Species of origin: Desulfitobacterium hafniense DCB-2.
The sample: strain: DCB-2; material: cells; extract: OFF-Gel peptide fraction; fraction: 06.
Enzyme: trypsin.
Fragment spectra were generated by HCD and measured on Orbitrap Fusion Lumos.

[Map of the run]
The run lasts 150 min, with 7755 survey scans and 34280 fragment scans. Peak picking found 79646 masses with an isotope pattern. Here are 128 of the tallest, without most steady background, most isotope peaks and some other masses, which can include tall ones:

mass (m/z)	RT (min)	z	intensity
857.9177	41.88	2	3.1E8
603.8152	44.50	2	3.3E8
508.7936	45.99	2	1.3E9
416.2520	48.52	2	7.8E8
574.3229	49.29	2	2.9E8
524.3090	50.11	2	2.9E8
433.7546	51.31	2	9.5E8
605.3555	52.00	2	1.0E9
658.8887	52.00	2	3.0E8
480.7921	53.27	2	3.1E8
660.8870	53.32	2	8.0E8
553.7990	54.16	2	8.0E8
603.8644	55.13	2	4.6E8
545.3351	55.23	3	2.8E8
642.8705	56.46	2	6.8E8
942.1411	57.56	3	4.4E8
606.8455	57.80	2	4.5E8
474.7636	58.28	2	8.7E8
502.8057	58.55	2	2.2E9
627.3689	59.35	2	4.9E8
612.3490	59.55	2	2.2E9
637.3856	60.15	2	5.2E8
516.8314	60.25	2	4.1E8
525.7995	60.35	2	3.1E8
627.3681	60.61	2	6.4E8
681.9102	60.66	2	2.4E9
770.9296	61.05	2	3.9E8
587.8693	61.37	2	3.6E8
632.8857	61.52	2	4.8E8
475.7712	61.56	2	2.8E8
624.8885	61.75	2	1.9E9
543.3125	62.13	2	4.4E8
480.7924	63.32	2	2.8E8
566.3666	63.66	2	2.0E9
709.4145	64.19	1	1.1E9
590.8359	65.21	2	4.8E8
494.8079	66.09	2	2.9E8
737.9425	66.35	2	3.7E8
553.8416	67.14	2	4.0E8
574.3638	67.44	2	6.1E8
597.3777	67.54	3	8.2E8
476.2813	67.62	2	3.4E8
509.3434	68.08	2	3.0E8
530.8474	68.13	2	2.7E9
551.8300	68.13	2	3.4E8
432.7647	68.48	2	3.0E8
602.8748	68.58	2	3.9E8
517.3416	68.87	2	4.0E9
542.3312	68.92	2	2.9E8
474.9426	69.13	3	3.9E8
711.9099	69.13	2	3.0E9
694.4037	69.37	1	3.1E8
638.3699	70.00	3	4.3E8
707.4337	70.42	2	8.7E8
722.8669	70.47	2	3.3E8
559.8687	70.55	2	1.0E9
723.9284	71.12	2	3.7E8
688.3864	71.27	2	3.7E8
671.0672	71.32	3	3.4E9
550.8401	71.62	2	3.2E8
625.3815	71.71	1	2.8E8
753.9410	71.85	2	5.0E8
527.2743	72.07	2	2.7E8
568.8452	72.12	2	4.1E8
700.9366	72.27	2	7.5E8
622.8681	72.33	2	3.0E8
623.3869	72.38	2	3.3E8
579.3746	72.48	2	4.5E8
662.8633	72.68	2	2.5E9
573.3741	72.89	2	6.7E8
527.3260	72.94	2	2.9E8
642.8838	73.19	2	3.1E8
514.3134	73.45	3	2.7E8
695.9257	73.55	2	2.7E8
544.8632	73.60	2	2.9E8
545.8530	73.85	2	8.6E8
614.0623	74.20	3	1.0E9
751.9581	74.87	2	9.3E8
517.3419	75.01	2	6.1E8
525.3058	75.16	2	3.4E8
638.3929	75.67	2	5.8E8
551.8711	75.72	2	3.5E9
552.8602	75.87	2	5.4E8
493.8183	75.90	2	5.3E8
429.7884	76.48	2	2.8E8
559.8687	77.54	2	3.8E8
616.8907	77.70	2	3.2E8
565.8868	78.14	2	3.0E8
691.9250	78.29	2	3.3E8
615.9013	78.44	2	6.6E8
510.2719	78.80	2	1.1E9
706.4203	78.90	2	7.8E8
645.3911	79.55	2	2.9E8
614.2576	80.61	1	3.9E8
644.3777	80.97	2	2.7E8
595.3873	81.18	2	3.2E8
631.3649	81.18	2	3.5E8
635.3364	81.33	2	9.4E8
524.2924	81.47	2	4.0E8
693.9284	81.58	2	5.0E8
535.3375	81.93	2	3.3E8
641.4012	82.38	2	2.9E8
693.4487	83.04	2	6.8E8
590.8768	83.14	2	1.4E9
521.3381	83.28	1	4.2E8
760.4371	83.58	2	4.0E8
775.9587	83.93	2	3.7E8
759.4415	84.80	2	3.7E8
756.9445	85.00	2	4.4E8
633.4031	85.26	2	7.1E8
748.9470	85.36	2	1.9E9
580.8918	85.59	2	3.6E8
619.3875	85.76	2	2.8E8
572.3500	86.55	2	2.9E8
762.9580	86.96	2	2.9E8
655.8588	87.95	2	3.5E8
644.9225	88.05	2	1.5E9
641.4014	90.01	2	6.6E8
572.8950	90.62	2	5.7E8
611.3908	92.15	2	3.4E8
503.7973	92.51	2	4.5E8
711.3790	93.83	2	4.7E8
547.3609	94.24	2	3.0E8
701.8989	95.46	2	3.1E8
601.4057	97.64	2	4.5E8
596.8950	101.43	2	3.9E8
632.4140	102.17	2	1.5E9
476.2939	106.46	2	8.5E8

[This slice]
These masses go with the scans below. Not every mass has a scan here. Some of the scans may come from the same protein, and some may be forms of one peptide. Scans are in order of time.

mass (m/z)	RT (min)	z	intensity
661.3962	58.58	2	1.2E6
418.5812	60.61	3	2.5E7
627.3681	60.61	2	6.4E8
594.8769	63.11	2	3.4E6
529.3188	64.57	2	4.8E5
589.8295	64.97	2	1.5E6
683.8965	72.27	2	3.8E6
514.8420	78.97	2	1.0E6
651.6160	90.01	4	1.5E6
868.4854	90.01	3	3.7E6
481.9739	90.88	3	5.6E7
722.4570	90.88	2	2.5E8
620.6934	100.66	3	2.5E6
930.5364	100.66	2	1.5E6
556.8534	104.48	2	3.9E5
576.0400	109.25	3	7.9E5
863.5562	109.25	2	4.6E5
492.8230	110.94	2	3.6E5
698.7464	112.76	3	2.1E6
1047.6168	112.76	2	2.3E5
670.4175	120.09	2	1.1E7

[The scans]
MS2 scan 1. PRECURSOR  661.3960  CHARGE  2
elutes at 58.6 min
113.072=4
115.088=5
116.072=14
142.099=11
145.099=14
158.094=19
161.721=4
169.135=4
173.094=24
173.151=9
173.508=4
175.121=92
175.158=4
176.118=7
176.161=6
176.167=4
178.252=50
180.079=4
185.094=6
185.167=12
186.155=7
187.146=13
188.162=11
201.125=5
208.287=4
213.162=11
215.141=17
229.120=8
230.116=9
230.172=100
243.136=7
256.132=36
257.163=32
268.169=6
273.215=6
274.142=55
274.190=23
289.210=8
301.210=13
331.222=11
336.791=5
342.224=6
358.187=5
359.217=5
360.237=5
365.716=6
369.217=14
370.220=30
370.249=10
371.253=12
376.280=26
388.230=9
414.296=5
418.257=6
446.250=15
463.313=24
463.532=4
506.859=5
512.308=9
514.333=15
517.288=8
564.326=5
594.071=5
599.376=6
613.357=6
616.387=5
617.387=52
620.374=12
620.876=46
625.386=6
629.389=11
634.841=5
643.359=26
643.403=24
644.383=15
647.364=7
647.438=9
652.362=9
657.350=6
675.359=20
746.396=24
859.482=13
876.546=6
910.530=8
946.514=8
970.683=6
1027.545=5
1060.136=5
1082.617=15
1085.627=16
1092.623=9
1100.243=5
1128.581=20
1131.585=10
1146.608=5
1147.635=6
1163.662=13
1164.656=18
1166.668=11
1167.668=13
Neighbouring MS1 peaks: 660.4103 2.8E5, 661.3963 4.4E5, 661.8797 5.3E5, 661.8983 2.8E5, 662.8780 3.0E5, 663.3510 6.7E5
Fragment ions: y1 +K(+229.16) at 376.280, y2 +S at 463.313, y4 +AI at 647.438, y6 +TQ at 876.546, b2 +(+229.16)-SE at 446.250, b4 +TQ at 675.359, b5 +A at 746.396, b6 +I at 859.482, b7 +S at 946.514, b4-H2O at 657.350, a1 at 289.210, a2 at 418.257, a4 at 647.364, cleaved tag at 230.172
First choice: (+229.16)-SETQAISK(+229.16)
Match probability: 0.90
Other candidates: nothing close
Source protein: Uncharacterized protein (DSY2767, Q24TT6)

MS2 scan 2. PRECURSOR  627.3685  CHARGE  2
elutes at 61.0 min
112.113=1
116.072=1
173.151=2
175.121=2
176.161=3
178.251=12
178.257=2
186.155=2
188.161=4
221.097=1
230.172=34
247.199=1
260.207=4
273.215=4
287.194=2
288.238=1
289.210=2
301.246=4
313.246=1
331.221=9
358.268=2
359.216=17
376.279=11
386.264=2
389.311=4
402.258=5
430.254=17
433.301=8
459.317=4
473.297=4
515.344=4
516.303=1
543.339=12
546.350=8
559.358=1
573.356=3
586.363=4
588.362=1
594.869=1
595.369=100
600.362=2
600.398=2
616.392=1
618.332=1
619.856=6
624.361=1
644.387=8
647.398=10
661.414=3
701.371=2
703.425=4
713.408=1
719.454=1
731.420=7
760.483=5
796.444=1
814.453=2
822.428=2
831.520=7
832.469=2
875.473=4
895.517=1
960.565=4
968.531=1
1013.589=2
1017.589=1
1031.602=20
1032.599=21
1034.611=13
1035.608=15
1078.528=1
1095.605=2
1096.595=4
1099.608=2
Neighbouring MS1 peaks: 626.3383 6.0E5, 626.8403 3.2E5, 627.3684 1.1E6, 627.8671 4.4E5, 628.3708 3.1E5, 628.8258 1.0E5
Fragment ions: y1 +K(+229.16) at 376.279, y6 at 895.517, b1 +(+229.16)-E at 359.216, b2 +A at 430.254, b3 +L at 543.339, b4 +T at 644.387, b5 +S at 731.420, y1-H2O at 358.268, y2-CH4SO at 459.317, y3-CH4SO at 546.350, y4-CH4SO at 647.398, y5-CH4SO at 760.483, y6-CH4SO at 831.520, b5-H2O at 713.408, b6-CH4SO at 814.453, a1 at 331.221, a2 at 402.258, a3 at 515.344, a4 at 616.392, a5 at 703.425, p-CH4SO++ at 595.369, cleaved tag at 230.172
First choice: (+229.16)-EALTSM(+15.99)K(+229.16)
Match probability: 0.98
Other candidates: nothing close
Source protein: Formate--tetrahydrofolate ligase 1 (fhs1, Q251P8)

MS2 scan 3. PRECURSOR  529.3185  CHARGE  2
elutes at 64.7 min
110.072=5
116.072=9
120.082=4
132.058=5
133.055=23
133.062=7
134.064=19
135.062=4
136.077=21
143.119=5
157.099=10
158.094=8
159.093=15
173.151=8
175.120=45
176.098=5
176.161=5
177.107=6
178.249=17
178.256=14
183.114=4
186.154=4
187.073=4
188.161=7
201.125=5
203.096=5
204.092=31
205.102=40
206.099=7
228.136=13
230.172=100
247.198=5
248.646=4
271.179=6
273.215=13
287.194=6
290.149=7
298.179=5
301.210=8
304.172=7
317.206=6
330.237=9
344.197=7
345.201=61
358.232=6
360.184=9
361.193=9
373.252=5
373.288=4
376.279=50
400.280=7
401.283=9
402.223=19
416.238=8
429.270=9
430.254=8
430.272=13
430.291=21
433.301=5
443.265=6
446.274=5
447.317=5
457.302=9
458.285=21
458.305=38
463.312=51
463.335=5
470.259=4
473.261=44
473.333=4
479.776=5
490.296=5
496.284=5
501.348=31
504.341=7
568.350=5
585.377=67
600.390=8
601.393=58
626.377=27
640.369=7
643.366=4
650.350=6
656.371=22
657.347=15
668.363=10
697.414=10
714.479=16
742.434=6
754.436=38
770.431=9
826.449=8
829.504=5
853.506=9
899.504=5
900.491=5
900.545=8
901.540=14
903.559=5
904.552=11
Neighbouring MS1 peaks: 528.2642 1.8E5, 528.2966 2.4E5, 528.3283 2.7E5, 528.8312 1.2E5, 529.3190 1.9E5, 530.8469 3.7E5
Fragment ions: y1 +R at 175.120, y5 at 585.377, b1 +(+229.16)-Q at 358.232, b2 +D at 473.261, b4 +PS at 657.347, b5 +L at 770.431, y1-NH3 at 158.094, y2-NH3 at 271.179, y5-NH3 at 568.350, a1 at 330.237, a5 at 742.434, cleaved tag at 230.172
First choice: (+229.16)-QDPSLLR
Match probability: 0.55
Other candidates: nothing close
Source protein: DUF4417 domain-containing protein (Dhaf_0652, B8FVT1), if the peptide is right

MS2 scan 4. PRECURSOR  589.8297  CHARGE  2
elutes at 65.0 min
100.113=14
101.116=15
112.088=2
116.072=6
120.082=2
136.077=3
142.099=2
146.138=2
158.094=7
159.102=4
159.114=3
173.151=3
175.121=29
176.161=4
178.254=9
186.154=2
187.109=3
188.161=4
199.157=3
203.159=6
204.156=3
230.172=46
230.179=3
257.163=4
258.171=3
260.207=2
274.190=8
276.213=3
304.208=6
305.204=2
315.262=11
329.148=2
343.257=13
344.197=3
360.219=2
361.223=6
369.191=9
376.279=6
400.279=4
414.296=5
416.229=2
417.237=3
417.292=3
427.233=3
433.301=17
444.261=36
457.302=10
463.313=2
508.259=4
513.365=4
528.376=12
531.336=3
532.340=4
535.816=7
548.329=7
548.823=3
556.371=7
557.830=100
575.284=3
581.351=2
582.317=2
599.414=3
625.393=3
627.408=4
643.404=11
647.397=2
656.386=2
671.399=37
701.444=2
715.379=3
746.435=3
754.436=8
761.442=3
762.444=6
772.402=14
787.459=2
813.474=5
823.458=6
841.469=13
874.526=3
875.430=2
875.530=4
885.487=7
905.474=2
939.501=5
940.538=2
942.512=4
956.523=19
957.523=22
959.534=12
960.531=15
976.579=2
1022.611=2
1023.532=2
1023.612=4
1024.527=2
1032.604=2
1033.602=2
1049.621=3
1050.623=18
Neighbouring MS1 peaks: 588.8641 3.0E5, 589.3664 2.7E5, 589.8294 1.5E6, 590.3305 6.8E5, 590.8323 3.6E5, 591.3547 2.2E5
Fragment ions: y1 +R at 175.121, y2 +V at 274.190, y3 +S at 361.223, y4 +M(+15.99) at 508.259, b1 +(+229.16)-L at 343.257, b2 +G at 400.279, b3 +G at 457.302, b4 +V at 556.371, b5 +D at 671.399, b7 +M(+15.99)S at 905.474, y1-NH3 at 158.094, y2-NH3 at 257.163, y3-NH3 at 344.197, y4-CH4SO at 444.261, y7-CH4SO at 715.379, y8-CH4SO at 772.402, b6-CH4SO at 754.436, b7-CH4SO at 841.469, b8-CH4SO at 940.538, a1 at 315.262, a4 at 528.376, a5 at 643.404, p-CH4SO++ at 557.830, immonium R-NH3 at 112.088, cleaved tag at 230.172
First choice: (+229.16)-LGGVDM(+15.99)SVR
Match probability: 0.99
Other candidates: nothing close
Source protein: LiaI-LiaF-like transmembrane region domain-containing protein (Dhaf_1234, B8G176)

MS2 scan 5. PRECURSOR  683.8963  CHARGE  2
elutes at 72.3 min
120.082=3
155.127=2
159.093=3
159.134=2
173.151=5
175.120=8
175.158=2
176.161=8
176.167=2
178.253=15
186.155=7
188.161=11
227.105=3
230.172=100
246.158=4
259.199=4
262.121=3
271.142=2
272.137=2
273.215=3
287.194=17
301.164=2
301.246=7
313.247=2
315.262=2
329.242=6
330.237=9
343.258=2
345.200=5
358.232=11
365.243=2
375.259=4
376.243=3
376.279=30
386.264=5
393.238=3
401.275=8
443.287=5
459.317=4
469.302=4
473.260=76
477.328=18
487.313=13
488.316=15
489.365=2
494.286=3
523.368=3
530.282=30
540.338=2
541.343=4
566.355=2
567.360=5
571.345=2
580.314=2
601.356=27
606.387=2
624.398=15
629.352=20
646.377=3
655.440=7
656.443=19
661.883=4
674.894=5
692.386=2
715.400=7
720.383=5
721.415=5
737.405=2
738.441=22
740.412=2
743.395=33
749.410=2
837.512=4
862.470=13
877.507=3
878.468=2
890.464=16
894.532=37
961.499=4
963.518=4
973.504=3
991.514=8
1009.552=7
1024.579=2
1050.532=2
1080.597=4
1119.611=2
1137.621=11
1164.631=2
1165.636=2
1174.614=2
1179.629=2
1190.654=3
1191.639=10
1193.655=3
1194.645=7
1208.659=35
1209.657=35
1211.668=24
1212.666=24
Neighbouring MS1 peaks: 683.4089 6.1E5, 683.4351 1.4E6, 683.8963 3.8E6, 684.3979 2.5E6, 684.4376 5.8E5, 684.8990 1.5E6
Fragment ions: y1 +K(+229.16) at 376.279, y2 +T at 477.328, y3 +F at 624.398, y4 +N at 738.441, y5 +V at 837.512, y6 +G at 894.532, y7 +D at 1009.552, y8 +A at 1080.597, b1 +(+229.16)-G at 287.194, b2 +A at 358.232, b3 +D at 473.260, b4 +G at 530.282, b5 +V at 629.352, b6 +N at 743.395, b7 +F at 890.464, b8 +T at 991.514, y2-H2O at 459.317, y3-H2O at 606.387, y4-NH3 at 721.415, y6-NH3 at 877.507, b8-H2O at 973.504, a1 at 259.199, a2 at 330.237, a5 at 601.356, a6 at 715.400, a7 at 862.470, a8 at 963.518, p-H2O++ at 674.894, int. NF at 262.121, int. GVN at 271.142, immonium F at 120.082, cleaved tag at 230.172
First choice: (+229.16)-GADGVNFTK(+229.16)
Match probability: 0.99
Other candidates: nothing close
Source protein: Formate--tetrahydrofolate ligase 1 (fhs1, Q251P8)

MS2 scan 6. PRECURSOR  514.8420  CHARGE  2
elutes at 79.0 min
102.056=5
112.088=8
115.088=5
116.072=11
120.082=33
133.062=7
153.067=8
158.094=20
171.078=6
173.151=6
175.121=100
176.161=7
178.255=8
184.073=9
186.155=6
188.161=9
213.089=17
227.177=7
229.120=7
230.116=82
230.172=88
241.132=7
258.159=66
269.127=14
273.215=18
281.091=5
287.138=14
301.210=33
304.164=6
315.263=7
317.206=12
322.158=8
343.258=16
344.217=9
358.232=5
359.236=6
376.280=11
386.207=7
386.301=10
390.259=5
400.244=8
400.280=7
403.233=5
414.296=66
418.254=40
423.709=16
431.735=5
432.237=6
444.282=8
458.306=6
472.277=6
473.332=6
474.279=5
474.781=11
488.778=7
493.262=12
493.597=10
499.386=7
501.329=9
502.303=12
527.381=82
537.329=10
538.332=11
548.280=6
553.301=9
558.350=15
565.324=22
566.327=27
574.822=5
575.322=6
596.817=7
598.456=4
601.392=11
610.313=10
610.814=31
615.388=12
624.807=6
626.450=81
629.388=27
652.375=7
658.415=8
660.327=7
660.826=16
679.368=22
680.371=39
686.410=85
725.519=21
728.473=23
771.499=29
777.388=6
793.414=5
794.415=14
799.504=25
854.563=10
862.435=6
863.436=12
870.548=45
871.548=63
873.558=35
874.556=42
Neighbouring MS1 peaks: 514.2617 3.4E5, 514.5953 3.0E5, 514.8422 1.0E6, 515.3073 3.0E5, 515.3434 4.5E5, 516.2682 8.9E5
Fragment ions: y1 +R at 175.121, y2 +E at 304.164, y3 +V at 403.233, y4 +V at 502.303, y5 +I at 615.388, y6 +L at 728.473, b1 +(+229.16)-A at 301.210, b2 +L at 414.296, b3 +I at 527.381, b4 +V at 626.450, b5 +V at 725.519, b6 +E at 854.563, y1-NH3 at 158.094, y2-NH3 at 287.138, y3-NH3 at 386.207, a1 at 273.215, a2 at 386.301, a3 at 499.386, a4 at 598.456, immonium E at 102.056, immonium R-NH3 at 112.088, cleaved tag at 230.172
First choice: (+229.16)-ALIVVER
Match probability: 0.99
Other candidates: nothing close
Source protein: GTPase Era (era, B8FUL0)

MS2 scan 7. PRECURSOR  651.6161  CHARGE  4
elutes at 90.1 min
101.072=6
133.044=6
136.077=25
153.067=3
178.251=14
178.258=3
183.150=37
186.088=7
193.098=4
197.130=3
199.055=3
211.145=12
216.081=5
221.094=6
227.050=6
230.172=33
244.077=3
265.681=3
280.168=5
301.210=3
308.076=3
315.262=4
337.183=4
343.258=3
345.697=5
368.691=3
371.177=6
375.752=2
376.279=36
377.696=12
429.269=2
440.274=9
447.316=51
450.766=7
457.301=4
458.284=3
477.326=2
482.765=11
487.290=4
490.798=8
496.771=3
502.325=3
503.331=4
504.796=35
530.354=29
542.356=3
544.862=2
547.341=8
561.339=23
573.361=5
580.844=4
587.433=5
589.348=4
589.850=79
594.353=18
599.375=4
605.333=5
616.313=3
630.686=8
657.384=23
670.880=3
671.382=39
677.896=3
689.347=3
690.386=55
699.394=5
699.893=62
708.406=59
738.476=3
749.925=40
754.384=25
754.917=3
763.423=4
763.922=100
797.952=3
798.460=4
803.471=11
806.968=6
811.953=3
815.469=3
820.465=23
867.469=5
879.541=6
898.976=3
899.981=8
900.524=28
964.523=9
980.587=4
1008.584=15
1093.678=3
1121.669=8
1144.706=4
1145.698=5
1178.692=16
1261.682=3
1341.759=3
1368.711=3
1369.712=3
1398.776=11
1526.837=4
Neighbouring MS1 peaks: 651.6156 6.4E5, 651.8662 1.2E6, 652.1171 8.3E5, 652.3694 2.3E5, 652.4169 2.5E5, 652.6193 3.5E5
Fragment ions: y1 +K(+229.16) at 376.279, y2 +A at 447.316, y3 +M(+15.99) at 594.353, y4 +C(+57.02) at 754.384, y4++ at 377.696, y5 +I at 867.469, y6 +P at 964.523, y6++ at 482.765, b1 +(+229.16)-K(+229.16) at 587.433, b2++ +Y at 375.752, b3 +E at 879.541, b3++ at 440.274, b4 +E at 1008.584, b4++ at 504.796, b5 +L at 1121.669, b5++ at 561.339, b6 +G at 1178.692, b6++ at 589.850, b7 +Y at 1341.759, b7++ at 671.382, b8 +G at 1398.776, b8++ at 699.893, b9 +Q at 1526.837, b9++ at 763.922, b10++ +L at 820.465, y3-CH4SO at 530.354, y4-CH4SO at 690.386, y4-CH4SO++ at 345.697, y5-CH4SO at 803.471, y6-CH4SO at 900.524, y6-CH4SO++ at 450.766, b6-H2O++ at 580.844, b9-H2O++ at 754.917, b10-NH3++ at 811.953, a4 at 980.587, a5 at 1093.678, int. LP-CO at 183.150, int. GQ at 186.088, int. GY-CO at 193.098, int. LP at 211.145, int. GY at 221.094, int. C(+57.02)M(+15.99) at 308.076, int. PIC(+57.02) at 371.177, immonium Q at 101.072, immonium C(cam) at 133.044, immonium Y at 136.077, cleaved tag at 230.172
First choice: (+229.16)-K(+229.16)YEELGYGQLPIC(+57.02)M(+15.99)AK(+229.16)
Match probability: 0.99
Other candidates: nothing close
Source protein: Formate--tetrahydrofolate ligase 1 (fhs1, Q251P8)

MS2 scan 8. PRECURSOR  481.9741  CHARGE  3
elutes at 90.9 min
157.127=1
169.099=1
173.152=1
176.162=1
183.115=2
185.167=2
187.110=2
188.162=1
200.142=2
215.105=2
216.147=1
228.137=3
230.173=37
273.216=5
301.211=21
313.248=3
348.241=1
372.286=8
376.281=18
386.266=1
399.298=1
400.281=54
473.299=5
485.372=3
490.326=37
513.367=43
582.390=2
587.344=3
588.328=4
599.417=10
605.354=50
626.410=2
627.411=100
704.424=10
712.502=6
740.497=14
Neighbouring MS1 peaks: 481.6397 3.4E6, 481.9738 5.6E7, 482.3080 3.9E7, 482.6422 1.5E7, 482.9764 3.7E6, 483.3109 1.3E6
Fragment ions: y1 +K(+229.16) at 376.281, y2 +N at 490.326, y3 +D at 605.354, y4 +V at 704.424, b1 +(+229.16)-A at 301.211, b2 +V at 400.281, b3 +L at 513.367, b4 +N at 627.411, b5 +I at 740.497, y2-NH3 at 473.299, y3-H2O at 587.344, y3-NH3 at 588.328, a1 at 273.216, a2 at 372.286, a3 at 485.372, a4 at 599.417, a5 at 712.502, int. VD-CO at 187.110, int. LN-CO at 200.142, int. VD at 215.105, int. LN at 228.137, cleaved tag at 230.173
First choice: (+229.16)-AVLNIVDNK(+229.16)
Match probability: 0.99
Other candidates: nothing close
Source protein: Formate--tetrahydrofolate ligase 1 (fhs1, Q251P8)

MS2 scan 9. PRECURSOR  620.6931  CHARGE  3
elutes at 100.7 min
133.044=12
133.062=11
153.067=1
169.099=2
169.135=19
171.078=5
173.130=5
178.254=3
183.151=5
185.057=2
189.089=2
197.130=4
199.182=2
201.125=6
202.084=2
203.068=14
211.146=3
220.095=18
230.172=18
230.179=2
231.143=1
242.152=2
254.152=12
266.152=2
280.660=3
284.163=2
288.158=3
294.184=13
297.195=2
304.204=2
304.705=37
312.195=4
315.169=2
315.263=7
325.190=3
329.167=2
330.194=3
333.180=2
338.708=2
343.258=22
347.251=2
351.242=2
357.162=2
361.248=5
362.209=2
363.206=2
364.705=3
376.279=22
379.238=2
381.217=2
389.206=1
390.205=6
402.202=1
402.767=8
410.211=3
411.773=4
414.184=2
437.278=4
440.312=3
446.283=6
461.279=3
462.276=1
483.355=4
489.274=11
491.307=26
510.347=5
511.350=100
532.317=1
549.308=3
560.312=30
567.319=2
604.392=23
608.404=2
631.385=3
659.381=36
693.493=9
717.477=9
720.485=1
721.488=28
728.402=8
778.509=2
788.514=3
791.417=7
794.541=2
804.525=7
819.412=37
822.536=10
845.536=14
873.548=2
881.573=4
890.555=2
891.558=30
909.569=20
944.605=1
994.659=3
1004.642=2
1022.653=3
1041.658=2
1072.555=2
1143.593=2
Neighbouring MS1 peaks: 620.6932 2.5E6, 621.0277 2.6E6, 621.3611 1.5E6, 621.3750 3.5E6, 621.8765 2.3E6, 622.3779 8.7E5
Fragment ions: y1 +K(+229.16) at 376.279, y2 +D at 491.307, y3 +I at 604.392, y4 +L at 717.477, y5 +A at 788.514, y6 +G at 845.536, y7 +V at 944.605, y8 +P at 1041.658, b1 +(+229.16)-C(+57.02) at 390.205, b2 +V at 489.274, b3 +A at 560.312, b4 +V at 659.381, b5 +C(+57.02) at 819.412, b8 +PVG at 1072.555, b9 +A at 1143.593, y3-NH3++ at 294.184, a1 at 362.209, a2 at 461.279, a3 at 532.317, a4 at 631.385, a5 at 791.417, int. GAL at 242.152, int. PVG at 254.152, int. PVGA at 325.190, int. VC(+57.02)P at 357.162, int. C(+57.02)PVG at 414.184, immonium C(cam) at 133.044, cleaved tag at 230.172
First choice: (+229.16)-C(+57.02)VAVC(+57.02)PVGALIDK(+229.16)
Match probability: 0.99
Other candidates: nothing close
Source protein: 4Fe-4S ferredoxin, iron-sulphur binding, conserved site (Dhaf_3777, B8FRN3)

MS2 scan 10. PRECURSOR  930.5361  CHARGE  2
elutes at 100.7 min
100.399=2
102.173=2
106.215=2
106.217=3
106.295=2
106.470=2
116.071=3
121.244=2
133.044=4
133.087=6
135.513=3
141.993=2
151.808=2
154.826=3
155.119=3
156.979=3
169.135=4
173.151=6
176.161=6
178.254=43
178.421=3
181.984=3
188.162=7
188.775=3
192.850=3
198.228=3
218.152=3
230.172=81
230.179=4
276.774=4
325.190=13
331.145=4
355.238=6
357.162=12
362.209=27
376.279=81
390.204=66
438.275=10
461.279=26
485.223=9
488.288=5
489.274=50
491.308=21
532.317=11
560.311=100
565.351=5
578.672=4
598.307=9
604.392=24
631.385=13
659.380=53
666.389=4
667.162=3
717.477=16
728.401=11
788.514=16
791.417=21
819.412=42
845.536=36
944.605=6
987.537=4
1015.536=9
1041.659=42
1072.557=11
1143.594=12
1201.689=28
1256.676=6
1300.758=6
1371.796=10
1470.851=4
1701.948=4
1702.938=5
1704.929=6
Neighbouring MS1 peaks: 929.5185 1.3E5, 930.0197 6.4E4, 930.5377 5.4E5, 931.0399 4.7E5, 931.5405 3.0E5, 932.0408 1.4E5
The same neutral mass as scan 9, at another charge and at about the same time. Shared peaks include scan 9's y1, y2, y3, y4, y5, y6, y7 and y8.
Fragment ions: y1 +K(+229.16) at 376.279, y2 +D at 491.308, y3 +I at 604.392, y4 +L at 717.477, y5 +A at 788.514, y6 +G at 845.536, y7 +V at 944.605, y8 +P at 1041.659, y9 +C(+57.02) at 1201.689, y10 +V at 1300.758, y11 +A at 1371.796, b1 +(+229.16)-C(+57.02) at 390.204, b2 +V at 489.274, b3 +A at 560.311, b4 +V at 659.380, b5 +C(+57.02) at 819.412, b7 +PV at 1015.536, b8 +G at 1072.557, b9 +A at 1143.594, b10 +L at 1256.676, a1 at 362.209, a2 at 461.279, a3 at 532.317, a4 at 631.385, a5 at 791.417, a7 at 987.537, int. PVGA at 325.190, int. AVC(+57.02) at 331.145, int. GALI at 355.238, int. VC(+57.02)P at 357.162, int. PVGAL at 438.275, immonium C(cam) at 133.044, cleaved tag at 230.172
First choice: (+229.16)-C(+57.02)VAVC(+57.02)PVGALIDK(+229.16)
Match probability: 0.99
Other candidates: nothing close
Source protein: 4Fe-4S ferredoxin, iron-sulphur binding, conserved site (Dhaf_3777, B8FRN3)

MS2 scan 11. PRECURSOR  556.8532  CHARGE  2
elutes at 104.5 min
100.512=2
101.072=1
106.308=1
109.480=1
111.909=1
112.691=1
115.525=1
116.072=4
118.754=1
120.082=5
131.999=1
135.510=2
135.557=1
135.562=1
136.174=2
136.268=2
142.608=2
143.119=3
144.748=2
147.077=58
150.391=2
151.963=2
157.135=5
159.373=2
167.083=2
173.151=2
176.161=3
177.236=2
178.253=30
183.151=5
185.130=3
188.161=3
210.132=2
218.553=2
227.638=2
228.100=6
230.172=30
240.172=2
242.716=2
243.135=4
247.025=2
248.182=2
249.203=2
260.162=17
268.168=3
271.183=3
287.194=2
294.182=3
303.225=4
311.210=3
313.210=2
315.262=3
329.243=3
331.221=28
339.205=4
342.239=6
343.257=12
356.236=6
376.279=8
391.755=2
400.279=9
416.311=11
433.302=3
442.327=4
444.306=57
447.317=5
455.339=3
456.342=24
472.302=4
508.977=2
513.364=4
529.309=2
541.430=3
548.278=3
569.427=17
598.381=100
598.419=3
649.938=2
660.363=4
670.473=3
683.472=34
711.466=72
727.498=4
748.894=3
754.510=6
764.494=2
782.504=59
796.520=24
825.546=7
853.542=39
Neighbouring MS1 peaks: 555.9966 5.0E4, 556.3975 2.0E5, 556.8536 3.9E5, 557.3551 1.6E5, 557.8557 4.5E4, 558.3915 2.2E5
Fragment ions: y1 +Q at 147.077, y2 +L at 260.162, b1 +(+229.16)-T at 331.221, b2 +L at 444.306, b4 +PG at 598.381, b5 +I at 711.466, b6 +A at 782.504, b7 +A at 853.542, y2-NH3 at 243.135, b6-H2O at 764.494, a1 at 303.225, a2 at 416.311, a3 at 513.364, a5 at 683.472, a6 at 754.510, a7 at 825.546, int. IA-CO at 157.135, int. IA at 185.130, int. LPG at 268.168, int. PGIA at 339.205, immonium Q at 101.072, cleaved tag at 230.172
First choice: (+229.16)-TLPGIAALQ
Match probability: 0.99
Other candidates: nothing close
Source protein: Phosphoglycerate kinase (pgk, B8FXW2)

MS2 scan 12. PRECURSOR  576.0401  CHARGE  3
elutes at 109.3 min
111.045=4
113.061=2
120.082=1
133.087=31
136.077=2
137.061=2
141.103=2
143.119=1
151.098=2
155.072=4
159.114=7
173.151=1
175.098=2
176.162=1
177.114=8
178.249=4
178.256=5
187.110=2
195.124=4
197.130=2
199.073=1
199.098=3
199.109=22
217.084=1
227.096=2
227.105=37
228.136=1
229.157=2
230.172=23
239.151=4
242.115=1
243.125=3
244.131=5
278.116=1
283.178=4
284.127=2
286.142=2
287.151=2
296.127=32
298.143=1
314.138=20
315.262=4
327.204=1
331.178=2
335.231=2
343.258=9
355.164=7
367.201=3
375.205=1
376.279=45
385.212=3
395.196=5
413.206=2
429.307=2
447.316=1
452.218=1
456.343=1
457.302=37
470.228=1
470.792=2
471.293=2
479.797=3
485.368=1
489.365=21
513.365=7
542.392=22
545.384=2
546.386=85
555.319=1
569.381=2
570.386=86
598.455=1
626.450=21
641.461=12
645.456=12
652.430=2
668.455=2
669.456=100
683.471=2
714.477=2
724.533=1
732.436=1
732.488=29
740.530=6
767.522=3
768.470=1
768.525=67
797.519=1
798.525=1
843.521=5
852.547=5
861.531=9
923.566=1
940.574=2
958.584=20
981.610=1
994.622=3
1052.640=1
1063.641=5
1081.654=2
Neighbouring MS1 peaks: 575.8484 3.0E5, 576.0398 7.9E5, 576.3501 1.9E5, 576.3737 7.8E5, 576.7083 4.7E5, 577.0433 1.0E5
Fragment ions: y1 +K(+229.16) at 376.279, y2 +L at 489.365, y3 +G at 546.386, y4 +V at 645.456, y5 +S at 732.488, y6 +E at 861.531, y7 +P at 958.584, y7++ at 479.797, b1 +(+229.16)-L at 343.258, b2 +N at 457.302, b3 +L at 570.386, b4 +V at 669.456, b5 +V at 768.525, b7 +PE at 994.622, b8 +S at 1081.654, y5-H2O at 714.477, y6-H2O at 843.521, y7-H2O at 940.574, y7-H2O++ at 470.792, b4-NH3 at 652.430, b8-H2O at 1063.641, a1 at 315.262, a2 at 429.307, a3 at 542.392, a4 at 641.461, a5 at 740.530, int. SV-CO at 159.114, int. SV at 187.110, int. VP at 197.130, int. ES-H2O at 199.073, int. PE-CO at 199.109, int. ES at 217.084, int. PE at 227.105, int. NL at 228.136, int. SVG at 244.131, int. PES-H2O at 296.127, int. PES at 314.138, int. NLV at 327.204, int. VPES at 413.206, int. PESVG at 470.228, cleaved tag at 230.172, y7-H2O++ M+1 at 471.293
First choice: (+229.16)-LNLVVPESVGLK(+229.16)
Match probability: 0.99
Other candidates: nothing close
Source protein: LiaI-LiaF-like transmembrane region domain-containing protein (Dhaf_1234, B8G176)

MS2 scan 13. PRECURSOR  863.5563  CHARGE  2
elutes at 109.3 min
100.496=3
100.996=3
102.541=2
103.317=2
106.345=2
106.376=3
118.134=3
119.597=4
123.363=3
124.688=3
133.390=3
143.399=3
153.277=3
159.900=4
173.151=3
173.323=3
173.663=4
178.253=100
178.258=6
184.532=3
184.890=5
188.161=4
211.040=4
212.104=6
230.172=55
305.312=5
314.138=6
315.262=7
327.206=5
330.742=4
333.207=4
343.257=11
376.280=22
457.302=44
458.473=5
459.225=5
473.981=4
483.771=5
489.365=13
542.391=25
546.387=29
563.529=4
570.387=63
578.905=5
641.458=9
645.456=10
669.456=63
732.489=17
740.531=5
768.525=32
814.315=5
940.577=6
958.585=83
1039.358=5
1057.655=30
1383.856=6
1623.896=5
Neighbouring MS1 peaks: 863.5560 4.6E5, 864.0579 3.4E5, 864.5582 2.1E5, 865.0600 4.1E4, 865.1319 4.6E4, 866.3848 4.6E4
Same neutral mass as scan 12, at another charge and at about the same time. Shared peaks include scan 12's b4, b5, y1, y2, y3, y4, y5 and y7.
Fragment ions: y1 +K(+229.16) at 376.280, y2 +L at 489.365, y3 +G at 546.387, y4 +V at 645.456, y5 +S at 732.489, y7 +PE at 958.585, y8 +V at 1057.655, y11 +NLV at 1383.856, b1 +(+229.16)-L at 343.257, b2 +N at 457.302, b3 +L at 570.387, b4 +V at 669.456, b5 +V at 768.525, y7-H2O at 940.577, a1 at 315.262, a3 at 542.391, a4 at 641.458, a5 at 740.531, int. PES at 314.138, int. NLV at 327.206, cleaved tag at 230.172
First choice: (+229.16)-LNLVVPESVGLK(+229.16)
Match probability: 0.99
Other candidates: nothing close
Source protein: LiaI-LiaF-like transmembrane region domain-containing protein (Dhaf_1234, B8G176)

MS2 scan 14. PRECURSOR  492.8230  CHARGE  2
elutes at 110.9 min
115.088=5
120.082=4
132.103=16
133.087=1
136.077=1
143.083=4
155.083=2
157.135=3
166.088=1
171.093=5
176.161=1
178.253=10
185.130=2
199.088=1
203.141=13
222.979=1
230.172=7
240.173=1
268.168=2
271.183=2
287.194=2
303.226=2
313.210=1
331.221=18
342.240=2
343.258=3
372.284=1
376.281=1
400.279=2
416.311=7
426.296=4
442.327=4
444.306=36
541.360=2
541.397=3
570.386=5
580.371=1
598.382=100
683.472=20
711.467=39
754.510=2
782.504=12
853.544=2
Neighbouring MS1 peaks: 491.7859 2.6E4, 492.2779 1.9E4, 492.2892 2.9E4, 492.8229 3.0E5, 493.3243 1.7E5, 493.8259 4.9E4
Against scan 11, the neutral mass is about 128.06 Da lighter. Shared peaks include that scan's b1, b2, b4, b5, b6 and b7. Shifted by that mass: that scan's y2 to 132.103 (y1 here).
Fragment ions: y1 +L at 132.103, y2 +A at 203.141, b1 +(+229.16)-T at 331.221, b2 +L at 444.306, b3 +P at 541.360, b4 +G at 598.382, b5 +I at 711.467, b6 +A at 782.504, b7 +A at 853.544, y2-H2O at 185.130, b2-H2O at 426.296, b4-H2O at 580.371, a1 at 303.226, a2 at 416.311, a4 at 570.386, a5 at 683.472, a6 at 754.510, int. AA-CO at 115.088, int. AA at 143.083, int. PG at 155.083, int. LPG at 268.168, cleaved tag at 230.172
First choice: (+229.16)-TLPGIAAL
Match probability: 0.99
Other candidates: nothing close
Source protein: Phosphoglycerate kinase (pgk, B8FXW2)

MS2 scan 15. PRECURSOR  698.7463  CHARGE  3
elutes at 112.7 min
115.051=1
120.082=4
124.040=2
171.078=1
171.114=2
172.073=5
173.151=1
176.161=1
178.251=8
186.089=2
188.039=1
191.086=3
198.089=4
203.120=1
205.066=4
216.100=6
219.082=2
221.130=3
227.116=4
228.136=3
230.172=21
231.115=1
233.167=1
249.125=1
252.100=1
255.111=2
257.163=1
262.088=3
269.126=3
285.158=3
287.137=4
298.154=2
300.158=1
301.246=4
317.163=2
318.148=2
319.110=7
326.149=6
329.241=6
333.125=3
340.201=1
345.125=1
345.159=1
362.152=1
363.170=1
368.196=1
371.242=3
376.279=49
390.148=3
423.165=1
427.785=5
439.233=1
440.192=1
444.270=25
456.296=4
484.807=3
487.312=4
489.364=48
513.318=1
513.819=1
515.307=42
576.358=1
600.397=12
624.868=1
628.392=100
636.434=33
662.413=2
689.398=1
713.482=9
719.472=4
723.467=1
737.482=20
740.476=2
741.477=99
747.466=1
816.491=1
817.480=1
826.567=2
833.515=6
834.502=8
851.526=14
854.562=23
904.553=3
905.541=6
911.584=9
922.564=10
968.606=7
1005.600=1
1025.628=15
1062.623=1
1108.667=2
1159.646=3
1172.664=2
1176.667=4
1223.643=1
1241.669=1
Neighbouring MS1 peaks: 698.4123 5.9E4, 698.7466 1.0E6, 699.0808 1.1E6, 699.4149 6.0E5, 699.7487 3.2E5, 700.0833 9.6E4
Fragment ions: y1 +K(+229.16) at 376.279, y2 +L at 489.364, y3 +F at 636.434, y4 +T at 737.482, y5 +N at 851.526, y6 +A at 922.564, b1 +(+229.16)-V at 329.241, b2 +D at 444.270, b3 +A at 515.307, b4 +L at 628.392, b5 +I at 741.477, b6 +I at 854.562, b7 +G at 911.584, b8 +G at 968.606, b9 +G at 1025.628, b10 +M(+15.99) at 1172.664, y4-H2O at 719.472, y5-H2O at 833.515, y5-NH3 at 834.502, y6-H2O at 904.553, y6-NH3 at 905.541, y7-CH4SO at 1005.600, y8-CH4SO at 1062.623, y10-CH4SO at 1176.667, y10-NH3 at 1223.643, b5-H2O at 723.467, b10-CH4SO at 1108.667, a1 at 301.246, a3 at 487.312, a4 at 600.397, a5 at 713.482, a6 at 826.567, int. GG at 115.051, int. IG at 171.114, int. GGG at 172.073, int. AN at 186.089, int. M(+15.99)A-CO at 191.086, int. NT-H2O at 198.089, int. GM(+15.99) at 205.066, int. NT at 216.100, int. M(+15.99)A at 219.082, int. TF-CO at 221.130, int. IGG at 228.136, int. TF-H2O at 231.115, int. TF at 249.125, int. GGM(+15.99) at 262.088, int. ANT-H2O at 269.126, int. IGGG at 285.158, int. ANT at 287.137, int. DAL at 300.158, int. GGGM(+15.99) at 319.110, int. M(+15.99)AN at 333.125, int. NTF-H2O at 345.159, int. NTF at 363.170, int. GM(+15.99)AN at 390.148, immonium F at 120.082, cleaved tag at 230.172
First choice: (+229.16)-VDALIIGGGM(+15.99)ANTFLK(+229.16)
Match probability: 0.99
Other candidates: nothing close
Source protein: Phosphoglycerate kinase (pgk, B8FXW2)

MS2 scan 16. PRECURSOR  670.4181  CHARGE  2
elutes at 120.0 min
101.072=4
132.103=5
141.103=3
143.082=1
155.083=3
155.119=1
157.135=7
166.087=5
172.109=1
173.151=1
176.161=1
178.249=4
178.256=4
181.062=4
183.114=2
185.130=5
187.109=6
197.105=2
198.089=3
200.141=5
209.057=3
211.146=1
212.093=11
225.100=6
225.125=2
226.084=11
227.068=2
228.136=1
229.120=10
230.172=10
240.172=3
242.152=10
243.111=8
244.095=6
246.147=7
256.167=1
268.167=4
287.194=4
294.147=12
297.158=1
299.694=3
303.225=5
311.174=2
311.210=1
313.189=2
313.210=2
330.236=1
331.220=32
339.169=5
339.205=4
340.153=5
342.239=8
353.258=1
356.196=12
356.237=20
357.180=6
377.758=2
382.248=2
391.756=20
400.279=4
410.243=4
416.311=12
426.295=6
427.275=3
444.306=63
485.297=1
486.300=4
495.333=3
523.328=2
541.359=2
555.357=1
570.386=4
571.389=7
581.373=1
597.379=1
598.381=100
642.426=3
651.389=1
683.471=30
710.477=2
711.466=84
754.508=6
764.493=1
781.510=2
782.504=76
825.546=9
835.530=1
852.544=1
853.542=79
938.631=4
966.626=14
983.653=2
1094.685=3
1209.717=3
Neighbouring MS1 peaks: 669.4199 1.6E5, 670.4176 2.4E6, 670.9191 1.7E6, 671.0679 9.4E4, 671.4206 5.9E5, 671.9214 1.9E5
Against scan 11, the neutral mass is about 227.13 Da heavier. Recurring here: scan 11's b1, b2, b4, b5, b6 and b7.
Fragment ions: y1 +I at 132.103, y2 +N at 246.147, b1 +(+229.16)-T at 331.220, b2 +L at 444.306, b3 +P at 541.359, b4 +G at 598.381, b5 +I at 711.466, b6 +A at 782.504, b7 +A at 853.542, b8 +L at 966.626, b9 +Q at 1094.685, y2-H2O at 228.136, y2-NH3 at 229.120, y3-H2O at 356.196, y3-NH3 at 357.180, b2-H2O at 426.295, b6-H2O at 764.493, b7-H2O at 835.530, a1 at 303.225, a2 at 416.311, a4 at 570.386, a5 at 683.471, a6 at 754.508, a7 at 825.546, a8 at 938.631, int. AA at 143.082, int. PG at 155.083, int. IA-CO at 157.135, int. IA at 185.130, int. LP at 211.146, int. LQ at 242.152, int. QN at 243.111, int. IAA at 256.167, int. LPG at 268.167, int. ALQ at 313.189, int. PGIA at 339.205, int. PGIAA at 410.243, int. PGIAAL at 523.328, immonium Q at 101.072, cleaved tag at 230.172
First choice: (+229.16)-TLPGIAALQNI
Match probability: 0.99
Other candidates: nothing close
Source protein: Phosphoglycerate kinase (pgk, B8FXW2)

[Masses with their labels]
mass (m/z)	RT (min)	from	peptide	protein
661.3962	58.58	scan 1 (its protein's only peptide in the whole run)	(+229.16)-SETQAISK(+229.16)	Uncharacterized protein (Q24TT6) (rests on one peptide)
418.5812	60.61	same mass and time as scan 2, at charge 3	(+229.16)-EALTSM(+15.99)K(+229.16)	fhs1
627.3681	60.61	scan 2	(+229.16)-EALTSM(+15.99)K(+229.16)	fhs1
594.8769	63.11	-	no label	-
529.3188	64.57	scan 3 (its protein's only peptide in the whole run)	(+229.16)-QDPSLLR (uncertain)	DUF4417 domain-containing protein (B8FVT1), if the peptide is right (rests on one peptide)
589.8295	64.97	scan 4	(+229.16)-LGGVDM(+15.99)SVR	LiaI-LiaF-like transmembrane region domain-containing protein (B8G176)
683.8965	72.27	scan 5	(+229.16)-GADGVNFTK(+229.16)	fhs1
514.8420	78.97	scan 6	(+229.16)-ALIVVER	era
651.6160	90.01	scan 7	(+229.16)-K(+229.16)YEELGYGQLPIC(+57.02)M(+15.99)AK(+229.16)	fhs1
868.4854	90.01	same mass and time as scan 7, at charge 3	(+229.16)-K(+229.16)YEELGYGQLPIC(+57.02)M(+15.99)AK(+229.16)	fhs1
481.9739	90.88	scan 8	(+229.16)-AVLNIVDNK(+229.16)	fhs1
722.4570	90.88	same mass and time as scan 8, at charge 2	(+229.16)-AVLNIVDNK(+229.16)	fhs1
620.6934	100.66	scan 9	(+229.16)-C(+57.02)VAVC(+57.02)PVGALIDK(+229.16)	4Fe-4S ferredoxin, iron-sulphur binding, conserved site (B8FRN3)
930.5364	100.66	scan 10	(+229.16)-C(+57.02)VAVC(+57.02)PVGALIDK(+229.16)	4Fe-4S ferredoxin, iron-sulphur binding, conserved site (B8FRN3)
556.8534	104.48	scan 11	(+229.16)-TLPGIAALQ	pgk
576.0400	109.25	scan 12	(+229.16)-LNLVVPESVGLK(+229.16)	LiaI-LiaF-like transmembrane region domain-containing protein (B8G176)
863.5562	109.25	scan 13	(+229.16)-LNLVVPESVGLK(+229.16)	LiaI-LiaF-like transmembrane region domain-containing protein (B8G176)
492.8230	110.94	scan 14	(+229.16)-TLPGIAAL	pgk
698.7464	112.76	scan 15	(+229.16)-VDALIIGGGM(+15.99)ANTFLK(+229.16)	pgk
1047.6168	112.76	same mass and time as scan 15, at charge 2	(+229.16)-VDALIIGGGM(+15.99)ANTFLK(+229.16)	pgk
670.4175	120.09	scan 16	(+229.16)-TLPGIAALQNI	pgk

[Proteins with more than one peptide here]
- Scans 2, 5, 7 and 8: 4 peptides of Formate--tetrahydrofolate ligase 1 (fhs1, Q251P8). These scans cover residues 422-430 and 457-488 of its 556 residues.
- Scans 4, 12 and 13: 2 peptides of LiaI-LiaF-like transmembrane region domain-containing protein (Dhaf_1234, B8G176). These scans cover residues 116-124 and 244-255 of its 320 residues.
- Scans 11, 14, 15 and 16: 4 peptides of Phosphoglycerate kinase (pgk, B8FXW2). These scans cover residues 214-229 and 385-395 of its 395 residues.